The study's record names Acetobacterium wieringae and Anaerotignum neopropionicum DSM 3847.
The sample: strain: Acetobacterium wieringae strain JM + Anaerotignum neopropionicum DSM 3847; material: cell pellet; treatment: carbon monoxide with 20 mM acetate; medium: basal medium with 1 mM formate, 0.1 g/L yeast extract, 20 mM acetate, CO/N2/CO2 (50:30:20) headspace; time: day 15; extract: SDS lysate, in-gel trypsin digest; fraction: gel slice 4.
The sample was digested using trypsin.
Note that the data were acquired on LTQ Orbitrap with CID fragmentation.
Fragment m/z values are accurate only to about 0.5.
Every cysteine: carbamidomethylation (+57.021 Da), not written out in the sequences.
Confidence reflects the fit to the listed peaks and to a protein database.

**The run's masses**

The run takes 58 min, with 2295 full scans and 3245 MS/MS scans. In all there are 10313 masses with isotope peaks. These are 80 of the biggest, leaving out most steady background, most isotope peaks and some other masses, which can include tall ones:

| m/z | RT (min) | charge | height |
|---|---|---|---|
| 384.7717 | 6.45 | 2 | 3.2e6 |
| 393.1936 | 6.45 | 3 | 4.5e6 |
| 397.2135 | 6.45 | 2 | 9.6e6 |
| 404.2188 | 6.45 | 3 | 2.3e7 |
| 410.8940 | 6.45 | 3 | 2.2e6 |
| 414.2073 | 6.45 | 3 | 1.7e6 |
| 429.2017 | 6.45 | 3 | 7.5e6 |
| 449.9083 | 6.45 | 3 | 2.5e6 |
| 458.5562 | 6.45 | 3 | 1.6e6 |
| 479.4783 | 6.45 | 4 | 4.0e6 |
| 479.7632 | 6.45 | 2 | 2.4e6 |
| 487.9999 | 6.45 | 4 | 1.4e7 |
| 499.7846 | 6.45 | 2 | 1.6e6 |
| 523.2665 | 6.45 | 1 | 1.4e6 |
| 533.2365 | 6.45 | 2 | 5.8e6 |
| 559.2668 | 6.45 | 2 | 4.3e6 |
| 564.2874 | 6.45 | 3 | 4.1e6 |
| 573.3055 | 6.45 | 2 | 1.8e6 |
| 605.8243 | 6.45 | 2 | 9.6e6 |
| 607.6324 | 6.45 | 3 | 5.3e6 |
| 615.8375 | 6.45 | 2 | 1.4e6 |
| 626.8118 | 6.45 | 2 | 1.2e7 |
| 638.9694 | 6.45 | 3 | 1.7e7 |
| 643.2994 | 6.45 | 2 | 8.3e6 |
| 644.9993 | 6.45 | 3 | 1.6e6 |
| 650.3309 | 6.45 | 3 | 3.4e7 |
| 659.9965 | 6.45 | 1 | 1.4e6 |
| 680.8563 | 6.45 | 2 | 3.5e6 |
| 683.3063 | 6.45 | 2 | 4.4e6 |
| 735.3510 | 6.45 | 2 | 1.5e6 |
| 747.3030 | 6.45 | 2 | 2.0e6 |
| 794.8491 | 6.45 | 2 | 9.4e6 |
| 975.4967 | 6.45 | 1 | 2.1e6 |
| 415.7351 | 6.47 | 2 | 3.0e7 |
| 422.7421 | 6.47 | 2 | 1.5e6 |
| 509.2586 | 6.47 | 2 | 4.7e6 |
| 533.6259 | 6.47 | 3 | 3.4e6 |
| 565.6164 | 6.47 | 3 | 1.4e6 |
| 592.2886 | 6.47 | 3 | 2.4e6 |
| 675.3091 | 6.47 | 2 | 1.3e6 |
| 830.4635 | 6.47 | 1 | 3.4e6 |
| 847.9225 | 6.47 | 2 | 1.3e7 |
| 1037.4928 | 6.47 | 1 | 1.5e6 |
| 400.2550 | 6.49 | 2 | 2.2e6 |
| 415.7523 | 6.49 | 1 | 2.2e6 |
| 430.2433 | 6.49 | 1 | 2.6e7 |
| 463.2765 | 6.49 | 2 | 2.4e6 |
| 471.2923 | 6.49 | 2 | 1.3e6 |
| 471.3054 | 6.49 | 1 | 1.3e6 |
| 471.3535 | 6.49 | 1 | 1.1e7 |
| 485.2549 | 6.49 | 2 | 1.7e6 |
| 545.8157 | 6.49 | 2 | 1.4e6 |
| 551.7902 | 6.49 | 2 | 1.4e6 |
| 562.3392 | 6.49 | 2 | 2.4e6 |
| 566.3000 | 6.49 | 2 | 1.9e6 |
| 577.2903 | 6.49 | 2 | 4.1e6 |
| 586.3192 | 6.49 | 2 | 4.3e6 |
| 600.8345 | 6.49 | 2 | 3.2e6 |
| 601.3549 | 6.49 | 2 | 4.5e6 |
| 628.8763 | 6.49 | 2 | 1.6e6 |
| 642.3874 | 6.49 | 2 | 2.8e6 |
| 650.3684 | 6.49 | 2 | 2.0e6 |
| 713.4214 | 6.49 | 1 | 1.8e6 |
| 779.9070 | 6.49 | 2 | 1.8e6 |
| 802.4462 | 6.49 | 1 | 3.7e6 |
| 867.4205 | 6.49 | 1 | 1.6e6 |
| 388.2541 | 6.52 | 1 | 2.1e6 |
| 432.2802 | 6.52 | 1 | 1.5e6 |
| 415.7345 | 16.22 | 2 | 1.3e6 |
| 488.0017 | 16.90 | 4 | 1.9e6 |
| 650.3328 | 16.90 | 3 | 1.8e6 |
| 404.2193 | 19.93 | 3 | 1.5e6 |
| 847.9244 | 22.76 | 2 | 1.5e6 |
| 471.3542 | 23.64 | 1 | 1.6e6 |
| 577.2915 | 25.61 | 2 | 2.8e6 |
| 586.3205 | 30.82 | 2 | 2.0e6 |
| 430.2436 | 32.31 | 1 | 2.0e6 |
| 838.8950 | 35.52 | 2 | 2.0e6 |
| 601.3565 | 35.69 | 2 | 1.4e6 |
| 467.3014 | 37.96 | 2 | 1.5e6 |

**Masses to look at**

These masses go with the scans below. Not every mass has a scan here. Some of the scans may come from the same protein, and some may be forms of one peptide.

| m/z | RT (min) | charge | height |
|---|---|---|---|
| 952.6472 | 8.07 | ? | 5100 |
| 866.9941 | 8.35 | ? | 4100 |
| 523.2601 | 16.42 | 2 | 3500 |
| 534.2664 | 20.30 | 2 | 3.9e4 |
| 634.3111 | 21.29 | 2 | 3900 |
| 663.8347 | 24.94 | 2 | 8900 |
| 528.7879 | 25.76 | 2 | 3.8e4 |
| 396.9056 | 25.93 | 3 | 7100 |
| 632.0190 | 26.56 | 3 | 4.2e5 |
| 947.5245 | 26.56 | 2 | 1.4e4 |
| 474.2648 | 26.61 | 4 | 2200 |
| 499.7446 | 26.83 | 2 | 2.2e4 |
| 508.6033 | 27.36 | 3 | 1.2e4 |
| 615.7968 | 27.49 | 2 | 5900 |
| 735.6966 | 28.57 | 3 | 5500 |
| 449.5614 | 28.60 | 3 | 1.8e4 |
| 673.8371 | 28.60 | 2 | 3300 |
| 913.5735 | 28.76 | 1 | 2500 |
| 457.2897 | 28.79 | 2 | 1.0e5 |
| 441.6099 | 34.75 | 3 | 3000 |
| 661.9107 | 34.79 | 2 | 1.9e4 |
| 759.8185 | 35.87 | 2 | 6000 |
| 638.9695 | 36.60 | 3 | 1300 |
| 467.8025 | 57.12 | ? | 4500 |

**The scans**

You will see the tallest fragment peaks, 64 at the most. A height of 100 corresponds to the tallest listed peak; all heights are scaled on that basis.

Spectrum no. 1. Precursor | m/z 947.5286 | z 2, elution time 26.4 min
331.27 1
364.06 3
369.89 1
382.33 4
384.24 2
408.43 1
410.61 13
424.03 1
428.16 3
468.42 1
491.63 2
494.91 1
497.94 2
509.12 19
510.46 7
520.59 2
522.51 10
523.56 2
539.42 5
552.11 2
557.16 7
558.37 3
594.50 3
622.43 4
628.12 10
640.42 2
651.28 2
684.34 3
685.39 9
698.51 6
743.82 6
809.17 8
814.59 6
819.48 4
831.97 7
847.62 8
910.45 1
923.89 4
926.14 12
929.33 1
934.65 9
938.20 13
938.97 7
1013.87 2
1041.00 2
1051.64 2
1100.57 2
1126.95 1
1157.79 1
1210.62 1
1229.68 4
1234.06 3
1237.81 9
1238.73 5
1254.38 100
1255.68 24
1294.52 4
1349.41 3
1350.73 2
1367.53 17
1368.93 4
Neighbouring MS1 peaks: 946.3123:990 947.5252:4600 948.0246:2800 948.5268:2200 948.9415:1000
Assignment: TVGGIVLPGSAQEKPQQGK
Probability correct: 99%
Assignments: 428.16: b5, 509.12: b6-H2O, 557.16: y5, 622.43: b7-H2O, 628.12: y12²⁺, 684.34: y13²⁺, 685.39: y6, 847.62: y17²⁺, 934.65: b11-H2O, 938.20: parent-H2O²⁺, 1254.38: y12, 1367.53: y13

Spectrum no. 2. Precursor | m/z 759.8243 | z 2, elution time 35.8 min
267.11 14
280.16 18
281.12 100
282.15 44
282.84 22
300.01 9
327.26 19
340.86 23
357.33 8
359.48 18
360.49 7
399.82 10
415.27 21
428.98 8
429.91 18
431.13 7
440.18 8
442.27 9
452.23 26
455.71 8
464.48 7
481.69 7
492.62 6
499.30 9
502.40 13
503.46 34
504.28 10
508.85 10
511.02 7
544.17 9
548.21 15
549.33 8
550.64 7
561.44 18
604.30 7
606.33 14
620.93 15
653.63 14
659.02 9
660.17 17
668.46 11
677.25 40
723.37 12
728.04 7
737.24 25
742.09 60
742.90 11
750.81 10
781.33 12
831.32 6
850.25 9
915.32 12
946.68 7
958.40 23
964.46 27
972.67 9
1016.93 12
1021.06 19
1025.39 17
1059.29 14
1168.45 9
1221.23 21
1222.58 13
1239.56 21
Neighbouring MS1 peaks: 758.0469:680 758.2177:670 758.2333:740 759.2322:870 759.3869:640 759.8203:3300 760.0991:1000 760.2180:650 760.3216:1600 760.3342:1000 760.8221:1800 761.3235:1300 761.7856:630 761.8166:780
Assignment: AIM[+15.9949]QTCENGFANF
Probability correct: 99%
Assignments: 280.16: y2, 442.27: b4-H2O, 561.44: b5, 750.81: parent-H2O²⁺, 781.33: y7-NH3, 850.25: b7, 958.40: y8, 964.46: b8, 1168.45: b10, 1222.58: b11-NH3, 1239.56: b11

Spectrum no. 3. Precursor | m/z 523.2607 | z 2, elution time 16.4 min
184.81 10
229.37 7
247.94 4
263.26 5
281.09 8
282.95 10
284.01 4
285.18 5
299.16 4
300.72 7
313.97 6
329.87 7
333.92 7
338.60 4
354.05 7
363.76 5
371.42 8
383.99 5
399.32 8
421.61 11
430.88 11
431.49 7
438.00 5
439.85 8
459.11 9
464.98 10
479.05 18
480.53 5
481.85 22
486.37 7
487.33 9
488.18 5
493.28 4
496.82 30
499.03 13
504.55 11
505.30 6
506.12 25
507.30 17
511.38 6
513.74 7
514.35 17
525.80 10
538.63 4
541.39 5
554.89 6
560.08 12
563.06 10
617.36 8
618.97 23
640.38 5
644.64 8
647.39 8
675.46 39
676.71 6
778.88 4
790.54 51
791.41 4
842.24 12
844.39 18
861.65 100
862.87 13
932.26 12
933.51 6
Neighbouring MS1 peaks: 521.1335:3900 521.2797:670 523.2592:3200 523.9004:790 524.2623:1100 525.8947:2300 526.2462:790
Assignment: LAADDEIGGGK
Probability correct: 80%
Assignments: 184.81: b2, 430.88: y5 or y9²⁺, 514.35: parent-H2O²⁺, 560.08: y6, 675.46: y7, 790.54: y8, 791.41: y8 isotope, 842.24: b9, 861.65: y9, 932.26: y10

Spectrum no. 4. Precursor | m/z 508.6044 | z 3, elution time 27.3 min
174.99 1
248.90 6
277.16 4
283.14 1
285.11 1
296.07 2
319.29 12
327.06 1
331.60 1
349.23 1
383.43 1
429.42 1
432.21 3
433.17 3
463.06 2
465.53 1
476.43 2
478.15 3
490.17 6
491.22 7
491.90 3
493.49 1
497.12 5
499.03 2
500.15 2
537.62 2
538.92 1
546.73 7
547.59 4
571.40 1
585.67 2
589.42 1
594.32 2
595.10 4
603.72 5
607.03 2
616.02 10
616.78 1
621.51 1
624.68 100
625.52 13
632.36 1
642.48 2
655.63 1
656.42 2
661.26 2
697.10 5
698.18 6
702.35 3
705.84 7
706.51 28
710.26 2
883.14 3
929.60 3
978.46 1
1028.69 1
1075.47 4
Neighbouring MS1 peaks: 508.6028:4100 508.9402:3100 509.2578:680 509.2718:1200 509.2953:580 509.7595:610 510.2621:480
Assignment: IYSRPFVDNIGSR
Probability correct: 99%
Assignments: 277.16: b2, 319.29: y3, 546.73: b9²⁺, 603.72: b10²⁺, 624.68: y11²⁺, 661.26: y6, 705.84: y12²⁺

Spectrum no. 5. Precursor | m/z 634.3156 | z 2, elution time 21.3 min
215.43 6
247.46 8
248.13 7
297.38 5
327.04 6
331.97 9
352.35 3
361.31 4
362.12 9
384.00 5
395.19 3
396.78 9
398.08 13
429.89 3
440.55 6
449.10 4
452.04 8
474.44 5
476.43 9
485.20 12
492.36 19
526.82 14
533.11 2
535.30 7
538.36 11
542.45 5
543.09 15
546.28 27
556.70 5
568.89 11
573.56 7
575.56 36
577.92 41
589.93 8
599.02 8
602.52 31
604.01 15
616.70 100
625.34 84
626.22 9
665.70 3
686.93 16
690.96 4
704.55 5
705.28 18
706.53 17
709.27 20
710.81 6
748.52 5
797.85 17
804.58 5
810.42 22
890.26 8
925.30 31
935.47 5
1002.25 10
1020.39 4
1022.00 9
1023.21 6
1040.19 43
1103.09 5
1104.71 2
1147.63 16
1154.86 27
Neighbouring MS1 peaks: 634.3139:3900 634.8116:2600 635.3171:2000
Assignment: INDDTYGQLTK
Probability correct: 99%
Assignments: 248.13: y2, 361.31: y3, 396.78: y7-H2O²⁺, 546.28: y5, 568.89: y10-H2O²⁺, 577.92: y10²⁺, 625.34: parent-H2O²⁺, 705.28: b6-NH3, 709.27: y6, 810.42: y7, 890.26: b8-NH3, 925.30: y8, 1002.25: b9-H2O, 1020.39: b9, 1040.19: y9

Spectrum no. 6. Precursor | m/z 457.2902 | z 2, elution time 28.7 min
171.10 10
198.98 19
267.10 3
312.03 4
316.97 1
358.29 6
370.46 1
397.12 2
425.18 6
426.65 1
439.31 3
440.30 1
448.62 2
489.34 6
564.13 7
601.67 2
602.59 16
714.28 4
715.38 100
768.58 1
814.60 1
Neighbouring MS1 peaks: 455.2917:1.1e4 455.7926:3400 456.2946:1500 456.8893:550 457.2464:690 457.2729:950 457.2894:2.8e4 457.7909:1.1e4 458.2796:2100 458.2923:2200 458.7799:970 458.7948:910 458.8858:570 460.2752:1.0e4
Assignment: VVLLENVK
Probability correct: 99%
Assignments: 171.10: a2, 198.98: b2, 312.03: b3, 358.29: y6²⁺, 425.18: b4, 489.34: y4, 602.59: y5, 715.38: y6

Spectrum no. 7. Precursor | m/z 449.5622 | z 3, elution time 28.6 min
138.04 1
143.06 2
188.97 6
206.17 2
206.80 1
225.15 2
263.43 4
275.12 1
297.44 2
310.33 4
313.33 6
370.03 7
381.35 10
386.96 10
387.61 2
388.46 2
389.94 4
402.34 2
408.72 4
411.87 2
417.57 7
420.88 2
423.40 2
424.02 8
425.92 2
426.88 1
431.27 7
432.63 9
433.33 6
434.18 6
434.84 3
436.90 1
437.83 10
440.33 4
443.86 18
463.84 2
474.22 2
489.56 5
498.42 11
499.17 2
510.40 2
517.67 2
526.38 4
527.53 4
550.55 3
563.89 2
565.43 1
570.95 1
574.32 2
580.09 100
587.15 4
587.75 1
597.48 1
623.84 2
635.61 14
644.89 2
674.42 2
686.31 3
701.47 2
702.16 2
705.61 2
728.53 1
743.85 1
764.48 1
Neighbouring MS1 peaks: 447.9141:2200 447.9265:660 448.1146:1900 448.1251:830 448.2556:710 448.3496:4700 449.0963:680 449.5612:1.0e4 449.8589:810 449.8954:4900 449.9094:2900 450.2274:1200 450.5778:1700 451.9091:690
Assignment: STYQELVDHVR
Probability correct: 98%
Assignments: 188.97: b2, 313.33: y5²⁺, 381.35: y9-NH3³⁺ or y9-H2O³⁺, 386.96: y9³⁺, 443.86: parent-H2O³⁺, 498.42: y8²⁺, 526.38: y4, 580.09: y9²⁺

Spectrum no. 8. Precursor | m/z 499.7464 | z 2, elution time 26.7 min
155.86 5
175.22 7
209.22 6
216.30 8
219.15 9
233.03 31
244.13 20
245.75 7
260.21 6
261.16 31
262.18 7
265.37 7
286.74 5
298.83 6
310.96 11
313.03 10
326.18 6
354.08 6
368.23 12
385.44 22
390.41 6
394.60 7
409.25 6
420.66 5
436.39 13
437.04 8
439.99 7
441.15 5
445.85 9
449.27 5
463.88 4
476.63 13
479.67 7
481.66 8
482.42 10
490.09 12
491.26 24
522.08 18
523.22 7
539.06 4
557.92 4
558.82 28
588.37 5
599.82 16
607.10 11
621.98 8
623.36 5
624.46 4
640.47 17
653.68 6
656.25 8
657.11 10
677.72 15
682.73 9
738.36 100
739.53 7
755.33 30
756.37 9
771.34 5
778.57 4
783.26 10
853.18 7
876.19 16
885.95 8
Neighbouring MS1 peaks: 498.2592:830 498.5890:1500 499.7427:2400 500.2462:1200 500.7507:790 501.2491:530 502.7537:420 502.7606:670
Assignment: LFDTYDPK
Probability correct: 80%
Assignments: 233.03: a2, 244.13: y2, 261.16: b2, 449.27: a4, 623.36: y5, 738.36: y6, 739.53: y6 isotope, 755.33: b6, 756.37: b6 isotope

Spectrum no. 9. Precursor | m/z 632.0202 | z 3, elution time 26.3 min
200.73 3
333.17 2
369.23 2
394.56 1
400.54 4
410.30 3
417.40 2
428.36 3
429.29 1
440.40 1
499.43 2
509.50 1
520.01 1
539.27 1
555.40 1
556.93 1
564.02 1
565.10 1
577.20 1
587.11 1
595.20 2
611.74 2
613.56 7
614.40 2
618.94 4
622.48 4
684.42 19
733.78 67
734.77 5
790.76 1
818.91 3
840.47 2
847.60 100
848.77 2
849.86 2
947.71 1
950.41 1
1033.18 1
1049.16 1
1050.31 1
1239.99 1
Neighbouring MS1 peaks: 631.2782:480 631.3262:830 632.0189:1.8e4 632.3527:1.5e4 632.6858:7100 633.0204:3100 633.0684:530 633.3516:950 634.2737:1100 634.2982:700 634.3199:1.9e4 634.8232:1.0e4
The same neutral mass as scan 1, at another charge and at about the same time. Recurring here: scan 1's b5, y13²⁺ and y17²⁺.
Assignment: TVGGIVLPGSAQEKPQQGK
Probability correct: 90%
Assignments: 410.30: b5-H2O, 428.36: b5, 429.29: b5 isotope, 618.94: y12-H2O²⁺, 622.48: b7-H2O, 684.42: y13²⁺, 733.78: y14²⁺, 818.91: y16²⁺, 847.60: y17²⁺

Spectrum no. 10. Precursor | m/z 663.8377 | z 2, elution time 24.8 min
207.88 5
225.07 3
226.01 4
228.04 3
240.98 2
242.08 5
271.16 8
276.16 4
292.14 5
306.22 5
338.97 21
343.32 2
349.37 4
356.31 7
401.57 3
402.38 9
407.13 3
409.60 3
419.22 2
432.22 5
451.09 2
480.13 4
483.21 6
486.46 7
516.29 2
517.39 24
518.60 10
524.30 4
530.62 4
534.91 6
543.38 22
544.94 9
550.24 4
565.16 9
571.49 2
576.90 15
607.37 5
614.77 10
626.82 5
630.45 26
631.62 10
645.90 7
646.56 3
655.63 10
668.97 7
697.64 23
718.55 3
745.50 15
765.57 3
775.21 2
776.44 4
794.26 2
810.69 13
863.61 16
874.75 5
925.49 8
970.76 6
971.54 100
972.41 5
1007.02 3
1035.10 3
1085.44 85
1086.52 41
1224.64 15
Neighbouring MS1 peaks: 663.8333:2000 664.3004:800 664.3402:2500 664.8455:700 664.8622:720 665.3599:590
Assignment: LQNPEDIDGGIR
Probability correct: 99%
Assignments: 356.31: b3, 402.38: y4, 486.46: y9²⁺, 517.39: y5, 543.38: y10²⁺, 607.37: y11²⁺, 630.45: y6, 631.62: y6 isotope, 745.50: y7, 810.69: b7, 925.49: b8, 971.54: y9, 972.41: y9 isotope, 1085.44: y10, 1086.52: y10 isotope

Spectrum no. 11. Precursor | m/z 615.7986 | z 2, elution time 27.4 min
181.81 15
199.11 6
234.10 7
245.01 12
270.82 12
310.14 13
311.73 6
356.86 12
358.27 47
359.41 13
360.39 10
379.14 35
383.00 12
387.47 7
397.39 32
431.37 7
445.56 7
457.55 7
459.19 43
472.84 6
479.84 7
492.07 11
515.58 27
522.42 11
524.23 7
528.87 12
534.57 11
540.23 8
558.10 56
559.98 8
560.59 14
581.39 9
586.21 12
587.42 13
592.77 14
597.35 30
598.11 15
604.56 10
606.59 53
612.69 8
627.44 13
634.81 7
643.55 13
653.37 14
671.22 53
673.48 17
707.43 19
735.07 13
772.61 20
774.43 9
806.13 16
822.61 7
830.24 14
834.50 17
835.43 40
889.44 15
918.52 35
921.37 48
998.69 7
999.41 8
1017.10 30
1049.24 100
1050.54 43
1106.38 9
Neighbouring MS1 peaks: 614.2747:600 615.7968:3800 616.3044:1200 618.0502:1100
Assignment: VDDEVIYSKY
Probability correct: 99%
Assignments: 310.14: y2, 397.39: y3, 431.37: a4, 459.19: b4, 540.23: b5-H2O, 558.10: b5, 606.59: parent-H2O²⁺, 653.37: b6-H2O, 671.22: b6, 673.48: y5, 772.61: y6, 834.50: b7, 921.37: b8, 998.69: y8-H2O, 999.41: y8-NH3

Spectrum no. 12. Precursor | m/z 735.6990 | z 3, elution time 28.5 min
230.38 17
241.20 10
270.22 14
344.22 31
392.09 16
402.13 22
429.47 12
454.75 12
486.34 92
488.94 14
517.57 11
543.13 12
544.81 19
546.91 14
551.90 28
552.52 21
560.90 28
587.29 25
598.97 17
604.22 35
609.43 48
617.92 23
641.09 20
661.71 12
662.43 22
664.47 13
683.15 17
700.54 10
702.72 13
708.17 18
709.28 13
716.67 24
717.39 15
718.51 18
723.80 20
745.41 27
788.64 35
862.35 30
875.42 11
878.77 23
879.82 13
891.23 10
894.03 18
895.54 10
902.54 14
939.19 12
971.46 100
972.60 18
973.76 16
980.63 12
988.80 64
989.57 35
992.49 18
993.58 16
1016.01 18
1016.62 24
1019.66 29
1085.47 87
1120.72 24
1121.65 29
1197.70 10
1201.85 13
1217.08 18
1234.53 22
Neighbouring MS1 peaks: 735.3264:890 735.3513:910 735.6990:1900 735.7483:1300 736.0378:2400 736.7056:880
Compared with scan 10, this peptide measures about 878.41 Da heavier. Shared peaks include scan 10's y4, y9, y9²⁺, y10 and y10²⁺. Shifted by that mass: that scan's b3 to 1234.53 (b11 here).
Assignment: TQADKTAYLQNPEDIDGGIR
Probability correct: 99%
Assignments: 270.22: y2-H2O, 402.13: y4, 486.34: y9²⁺, 543.13: y10²⁺, 551.90: b10-H2O²⁺, 560.90: b10²⁺, 617.92: b11²⁺, 745.41: y7 or y13²⁺, 788.64: b14²⁺, 862.35: b8-NH3, 895.54: y16²⁺, 902.54: b16²⁺, 971.46: y9, 972.60: y9 isotope, 988.80: y18²⁺, 992.49: b9, 1016.01: b19²⁺, 1085.47: y10, 1120.72: b10, 1234.53: b11

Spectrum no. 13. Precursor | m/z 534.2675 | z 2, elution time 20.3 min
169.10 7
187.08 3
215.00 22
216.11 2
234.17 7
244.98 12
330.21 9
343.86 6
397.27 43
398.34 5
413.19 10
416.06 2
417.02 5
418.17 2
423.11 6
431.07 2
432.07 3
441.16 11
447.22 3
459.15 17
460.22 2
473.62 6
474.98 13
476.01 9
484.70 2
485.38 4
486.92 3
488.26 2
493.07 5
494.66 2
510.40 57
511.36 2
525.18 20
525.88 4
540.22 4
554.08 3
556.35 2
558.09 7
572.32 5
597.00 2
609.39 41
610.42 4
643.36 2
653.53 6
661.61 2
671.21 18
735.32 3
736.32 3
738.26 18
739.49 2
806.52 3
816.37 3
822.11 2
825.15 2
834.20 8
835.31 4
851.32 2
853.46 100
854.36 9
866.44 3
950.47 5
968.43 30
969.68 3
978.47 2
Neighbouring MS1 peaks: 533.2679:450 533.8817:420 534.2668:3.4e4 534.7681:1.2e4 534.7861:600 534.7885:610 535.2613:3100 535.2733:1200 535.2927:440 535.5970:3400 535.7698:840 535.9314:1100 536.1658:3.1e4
Relative to scan 11, this peptide measures about 163.06 Da lighter. Shared peaks include that scan's b4, b5, b6 and b7. Shifted by that mass: scan 11's y3 to 234.17 (y2 here), y5 to 510.40 (y4 here), y6 to 609.39 (y5 here).
Assignment: VDDEVIYSK
Probability correct: 99%
Assignments: 187.08: a2, 215.00: b2, 234.17: y2, 330.21: b3, 397.27: y3, 398.34: y3 isotope, 441.16: b4-H2O, 459.15: b4, 460.22: b4 isotope, 510.40: y4, 511.36: y4 isotope, 525.18: parent-H2O²⁺, 540.22: b5-H2O, 558.09: b5, 609.39: y5, 610.42: y5 isotope, 671.21: b6, 738.26: y6, 816.37: b7-H2O, 834.20: b7, 853.46: y7, 854.36: y7 isotope, 950.47: y8-H2O, 968.43: y8

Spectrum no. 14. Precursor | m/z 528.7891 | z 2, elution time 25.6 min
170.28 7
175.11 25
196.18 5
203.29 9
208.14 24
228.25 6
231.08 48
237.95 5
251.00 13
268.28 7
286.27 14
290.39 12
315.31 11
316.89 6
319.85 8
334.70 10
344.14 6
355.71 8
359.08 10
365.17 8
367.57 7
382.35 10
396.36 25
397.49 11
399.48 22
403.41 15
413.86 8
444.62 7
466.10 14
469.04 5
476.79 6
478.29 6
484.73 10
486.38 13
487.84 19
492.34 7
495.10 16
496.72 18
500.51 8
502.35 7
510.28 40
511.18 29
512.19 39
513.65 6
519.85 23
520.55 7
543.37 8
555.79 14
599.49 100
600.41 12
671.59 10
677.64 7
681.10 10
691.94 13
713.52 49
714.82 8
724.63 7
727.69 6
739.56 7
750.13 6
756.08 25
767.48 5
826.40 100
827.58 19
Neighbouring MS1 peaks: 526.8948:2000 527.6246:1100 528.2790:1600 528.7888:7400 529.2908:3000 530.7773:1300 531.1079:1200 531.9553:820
Assignment: TELNPVLDR
Probability correct: 99%
Assignments: 175.11: y1, 203.29: a2, 231.08: b2, 290.39: y2, 344.14: b3, 403.41: y3, 413.86: y7²⁺, 478.29: y8²⁺, 502.35: y4, 519.85: parent-H2O²⁺, 599.49: y5, 600.41: y5 isotope, 713.52: y6, 739.56: a7, 767.48: b7, 826.40: y7, 827.58: y7 isotope

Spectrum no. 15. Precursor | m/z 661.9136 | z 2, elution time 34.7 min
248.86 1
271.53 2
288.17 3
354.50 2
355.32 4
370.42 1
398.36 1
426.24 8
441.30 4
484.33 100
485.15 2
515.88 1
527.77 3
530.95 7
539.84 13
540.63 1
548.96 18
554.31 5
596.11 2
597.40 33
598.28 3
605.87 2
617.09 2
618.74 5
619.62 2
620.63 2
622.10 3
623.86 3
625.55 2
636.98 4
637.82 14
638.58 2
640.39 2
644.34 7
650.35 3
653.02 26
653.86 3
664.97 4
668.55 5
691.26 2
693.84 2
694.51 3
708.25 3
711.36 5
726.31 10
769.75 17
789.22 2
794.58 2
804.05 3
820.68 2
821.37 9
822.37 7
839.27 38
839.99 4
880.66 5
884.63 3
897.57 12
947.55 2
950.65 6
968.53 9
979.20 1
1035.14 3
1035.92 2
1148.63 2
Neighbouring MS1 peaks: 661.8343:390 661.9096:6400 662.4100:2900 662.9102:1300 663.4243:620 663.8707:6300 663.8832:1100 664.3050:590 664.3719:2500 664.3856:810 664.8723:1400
Assignment: LLQAQTALPVIR
Probability correct: 99%
Assignments: 288.17: y2, 355.32: b3, 426.24: b4, 484.33: y4, 485.15: y4 isotope, 539.84: y10-H2O²⁺, 548.96: y10²⁺, 554.31: b5, 597.40: y5, 598.28: y5 isotope, 653.02: parent-H2O²⁺, 668.55: y6, 726.31: b7, 769.75: y7, 821.37: b8-H2O, 839.27: b8, 880.66: y8-NH3, 897.57: y8, 950.65: y9-H2O, 968.53: y9

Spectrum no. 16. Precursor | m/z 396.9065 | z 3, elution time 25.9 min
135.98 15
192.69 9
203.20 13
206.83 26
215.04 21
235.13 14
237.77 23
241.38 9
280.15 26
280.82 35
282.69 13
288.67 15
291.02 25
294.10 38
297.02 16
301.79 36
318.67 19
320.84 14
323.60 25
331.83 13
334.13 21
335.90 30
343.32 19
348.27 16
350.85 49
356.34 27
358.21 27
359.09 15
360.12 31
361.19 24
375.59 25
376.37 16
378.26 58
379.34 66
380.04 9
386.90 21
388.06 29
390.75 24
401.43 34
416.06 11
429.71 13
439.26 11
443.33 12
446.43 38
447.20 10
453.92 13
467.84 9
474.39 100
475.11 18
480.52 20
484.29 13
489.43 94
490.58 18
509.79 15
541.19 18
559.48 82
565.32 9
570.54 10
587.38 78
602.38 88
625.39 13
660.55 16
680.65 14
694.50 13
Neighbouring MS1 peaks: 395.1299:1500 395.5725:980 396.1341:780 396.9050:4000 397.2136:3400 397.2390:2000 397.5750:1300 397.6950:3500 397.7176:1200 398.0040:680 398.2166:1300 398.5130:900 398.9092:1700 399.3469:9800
Against scan 6, this peptide measures about 275.13 Da heavier. The peaks in common include that scan's y4 and y5. Shifted by that mass: that scan's b2 to 474.39 (b4 here), b3 to 587.38 (b5 here).
Assignment: M[+15.9949]KVVLLENVK
Probability correct: 75%
Assignments: 237.77: b4²⁺, 294.10: b5²⁺, 301.79: y5²⁺, 350.85: b6²⁺, 358.21: y6²⁺ or b3-NH3, 360.12: y3, 474.39: b4, 489.43: y4, 490.58: y4 isotope, 587.38: b5, 602.38: y5

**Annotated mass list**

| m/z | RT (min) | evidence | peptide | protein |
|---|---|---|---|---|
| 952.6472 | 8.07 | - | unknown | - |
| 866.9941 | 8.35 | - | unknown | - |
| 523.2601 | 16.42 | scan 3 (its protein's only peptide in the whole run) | LAADDEIGGGK (uncertain) | Nitrogen regulatory protein P-II (A0A1F2PH27), if the peptide is right (rests on one peptide) |
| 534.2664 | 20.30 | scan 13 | VDDEVIYSK | groS |
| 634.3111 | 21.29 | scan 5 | INDDTYGQLTK | nuoE |
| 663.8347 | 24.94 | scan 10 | LQNPEDIDGGIR | Uncharacterized protein (A0A5D0WIV2) |
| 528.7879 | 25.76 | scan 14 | TELNPVLDR | nuoE |
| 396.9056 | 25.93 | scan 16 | M[+15.9949]KVVLLENVK (uncertain) | rplI, if the peptide is right |
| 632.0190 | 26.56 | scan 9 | TVGGIVLPGSAQEKPQQGK | groS |
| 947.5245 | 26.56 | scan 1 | TVGGIVLPGSAQEKPQQGK | groS |
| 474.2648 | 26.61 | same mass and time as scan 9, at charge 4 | TVGGIVLPGSAQEKPQQGK | groS |
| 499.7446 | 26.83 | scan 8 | LFDTYDPK (uncertain) | trpF, if the peptide is right |
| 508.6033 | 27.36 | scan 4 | IYSRPFVDNIGSR | GNAT family N-acetyltransferase (A0A1F2PK56) |
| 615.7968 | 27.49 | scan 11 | VDDEVIYSKY | groS |
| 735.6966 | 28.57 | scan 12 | TQADKTAYLQNPEDIDGGIR | Uncharacterized protein (A0A5D0WIV2) |
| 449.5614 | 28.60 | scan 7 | STYQELVDHVR | Uncharacterized protein (A0A5D0WIV2) |
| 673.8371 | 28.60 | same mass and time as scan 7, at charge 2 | STYQELVDHVR | Uncharacterized protein (A0A5D0WIV2) |
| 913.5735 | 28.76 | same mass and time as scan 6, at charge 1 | VVLLENVK | rplI |
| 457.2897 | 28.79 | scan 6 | VVLLENVK | rplI |
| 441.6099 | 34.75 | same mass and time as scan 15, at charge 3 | LLQAQTALPVIR | trpF |
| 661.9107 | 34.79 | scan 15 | LLQAQTALPVIR | trpF |
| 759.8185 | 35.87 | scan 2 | AIM[+15.9949]QTCENGFANF | GNAT family N-acetyltransferase (A0A1F2PK56) |
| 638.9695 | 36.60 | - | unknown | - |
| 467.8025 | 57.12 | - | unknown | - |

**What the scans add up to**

- Scans 1, 9, 11 and 13: 3 peptides of Co-chaperonin GroES (groS, A0A1F2PE24, Acetobacterium wieringae). These scans cover residues 21-39 and 60-69 of its 94 residues.
- Scans 2 and 4: 2 peptides of GNAT family N-acetyltransferase (ydaF_2, A0A1F2PK56, Acetobacterium wieringae). These scans cover residues 104-116 and 121-133 of its 167 residues.
- Scans 5 and 14: 2 peptides of NADH-quinone oxidoreductase subunit NuoE (nuoE, A0A5D0WW59, Acetobacterium wieringae). These scans cover residues 25-33 and 150-160 of its 185 residues.
- Scans 7, 10 and 12: 3 peptides of Uncharacterized protein (FXB42_12615, A0A5D0WIV2, Acetobacterium wieringae). These scans cover residues 17-36 and 141-151 of its 158 residues.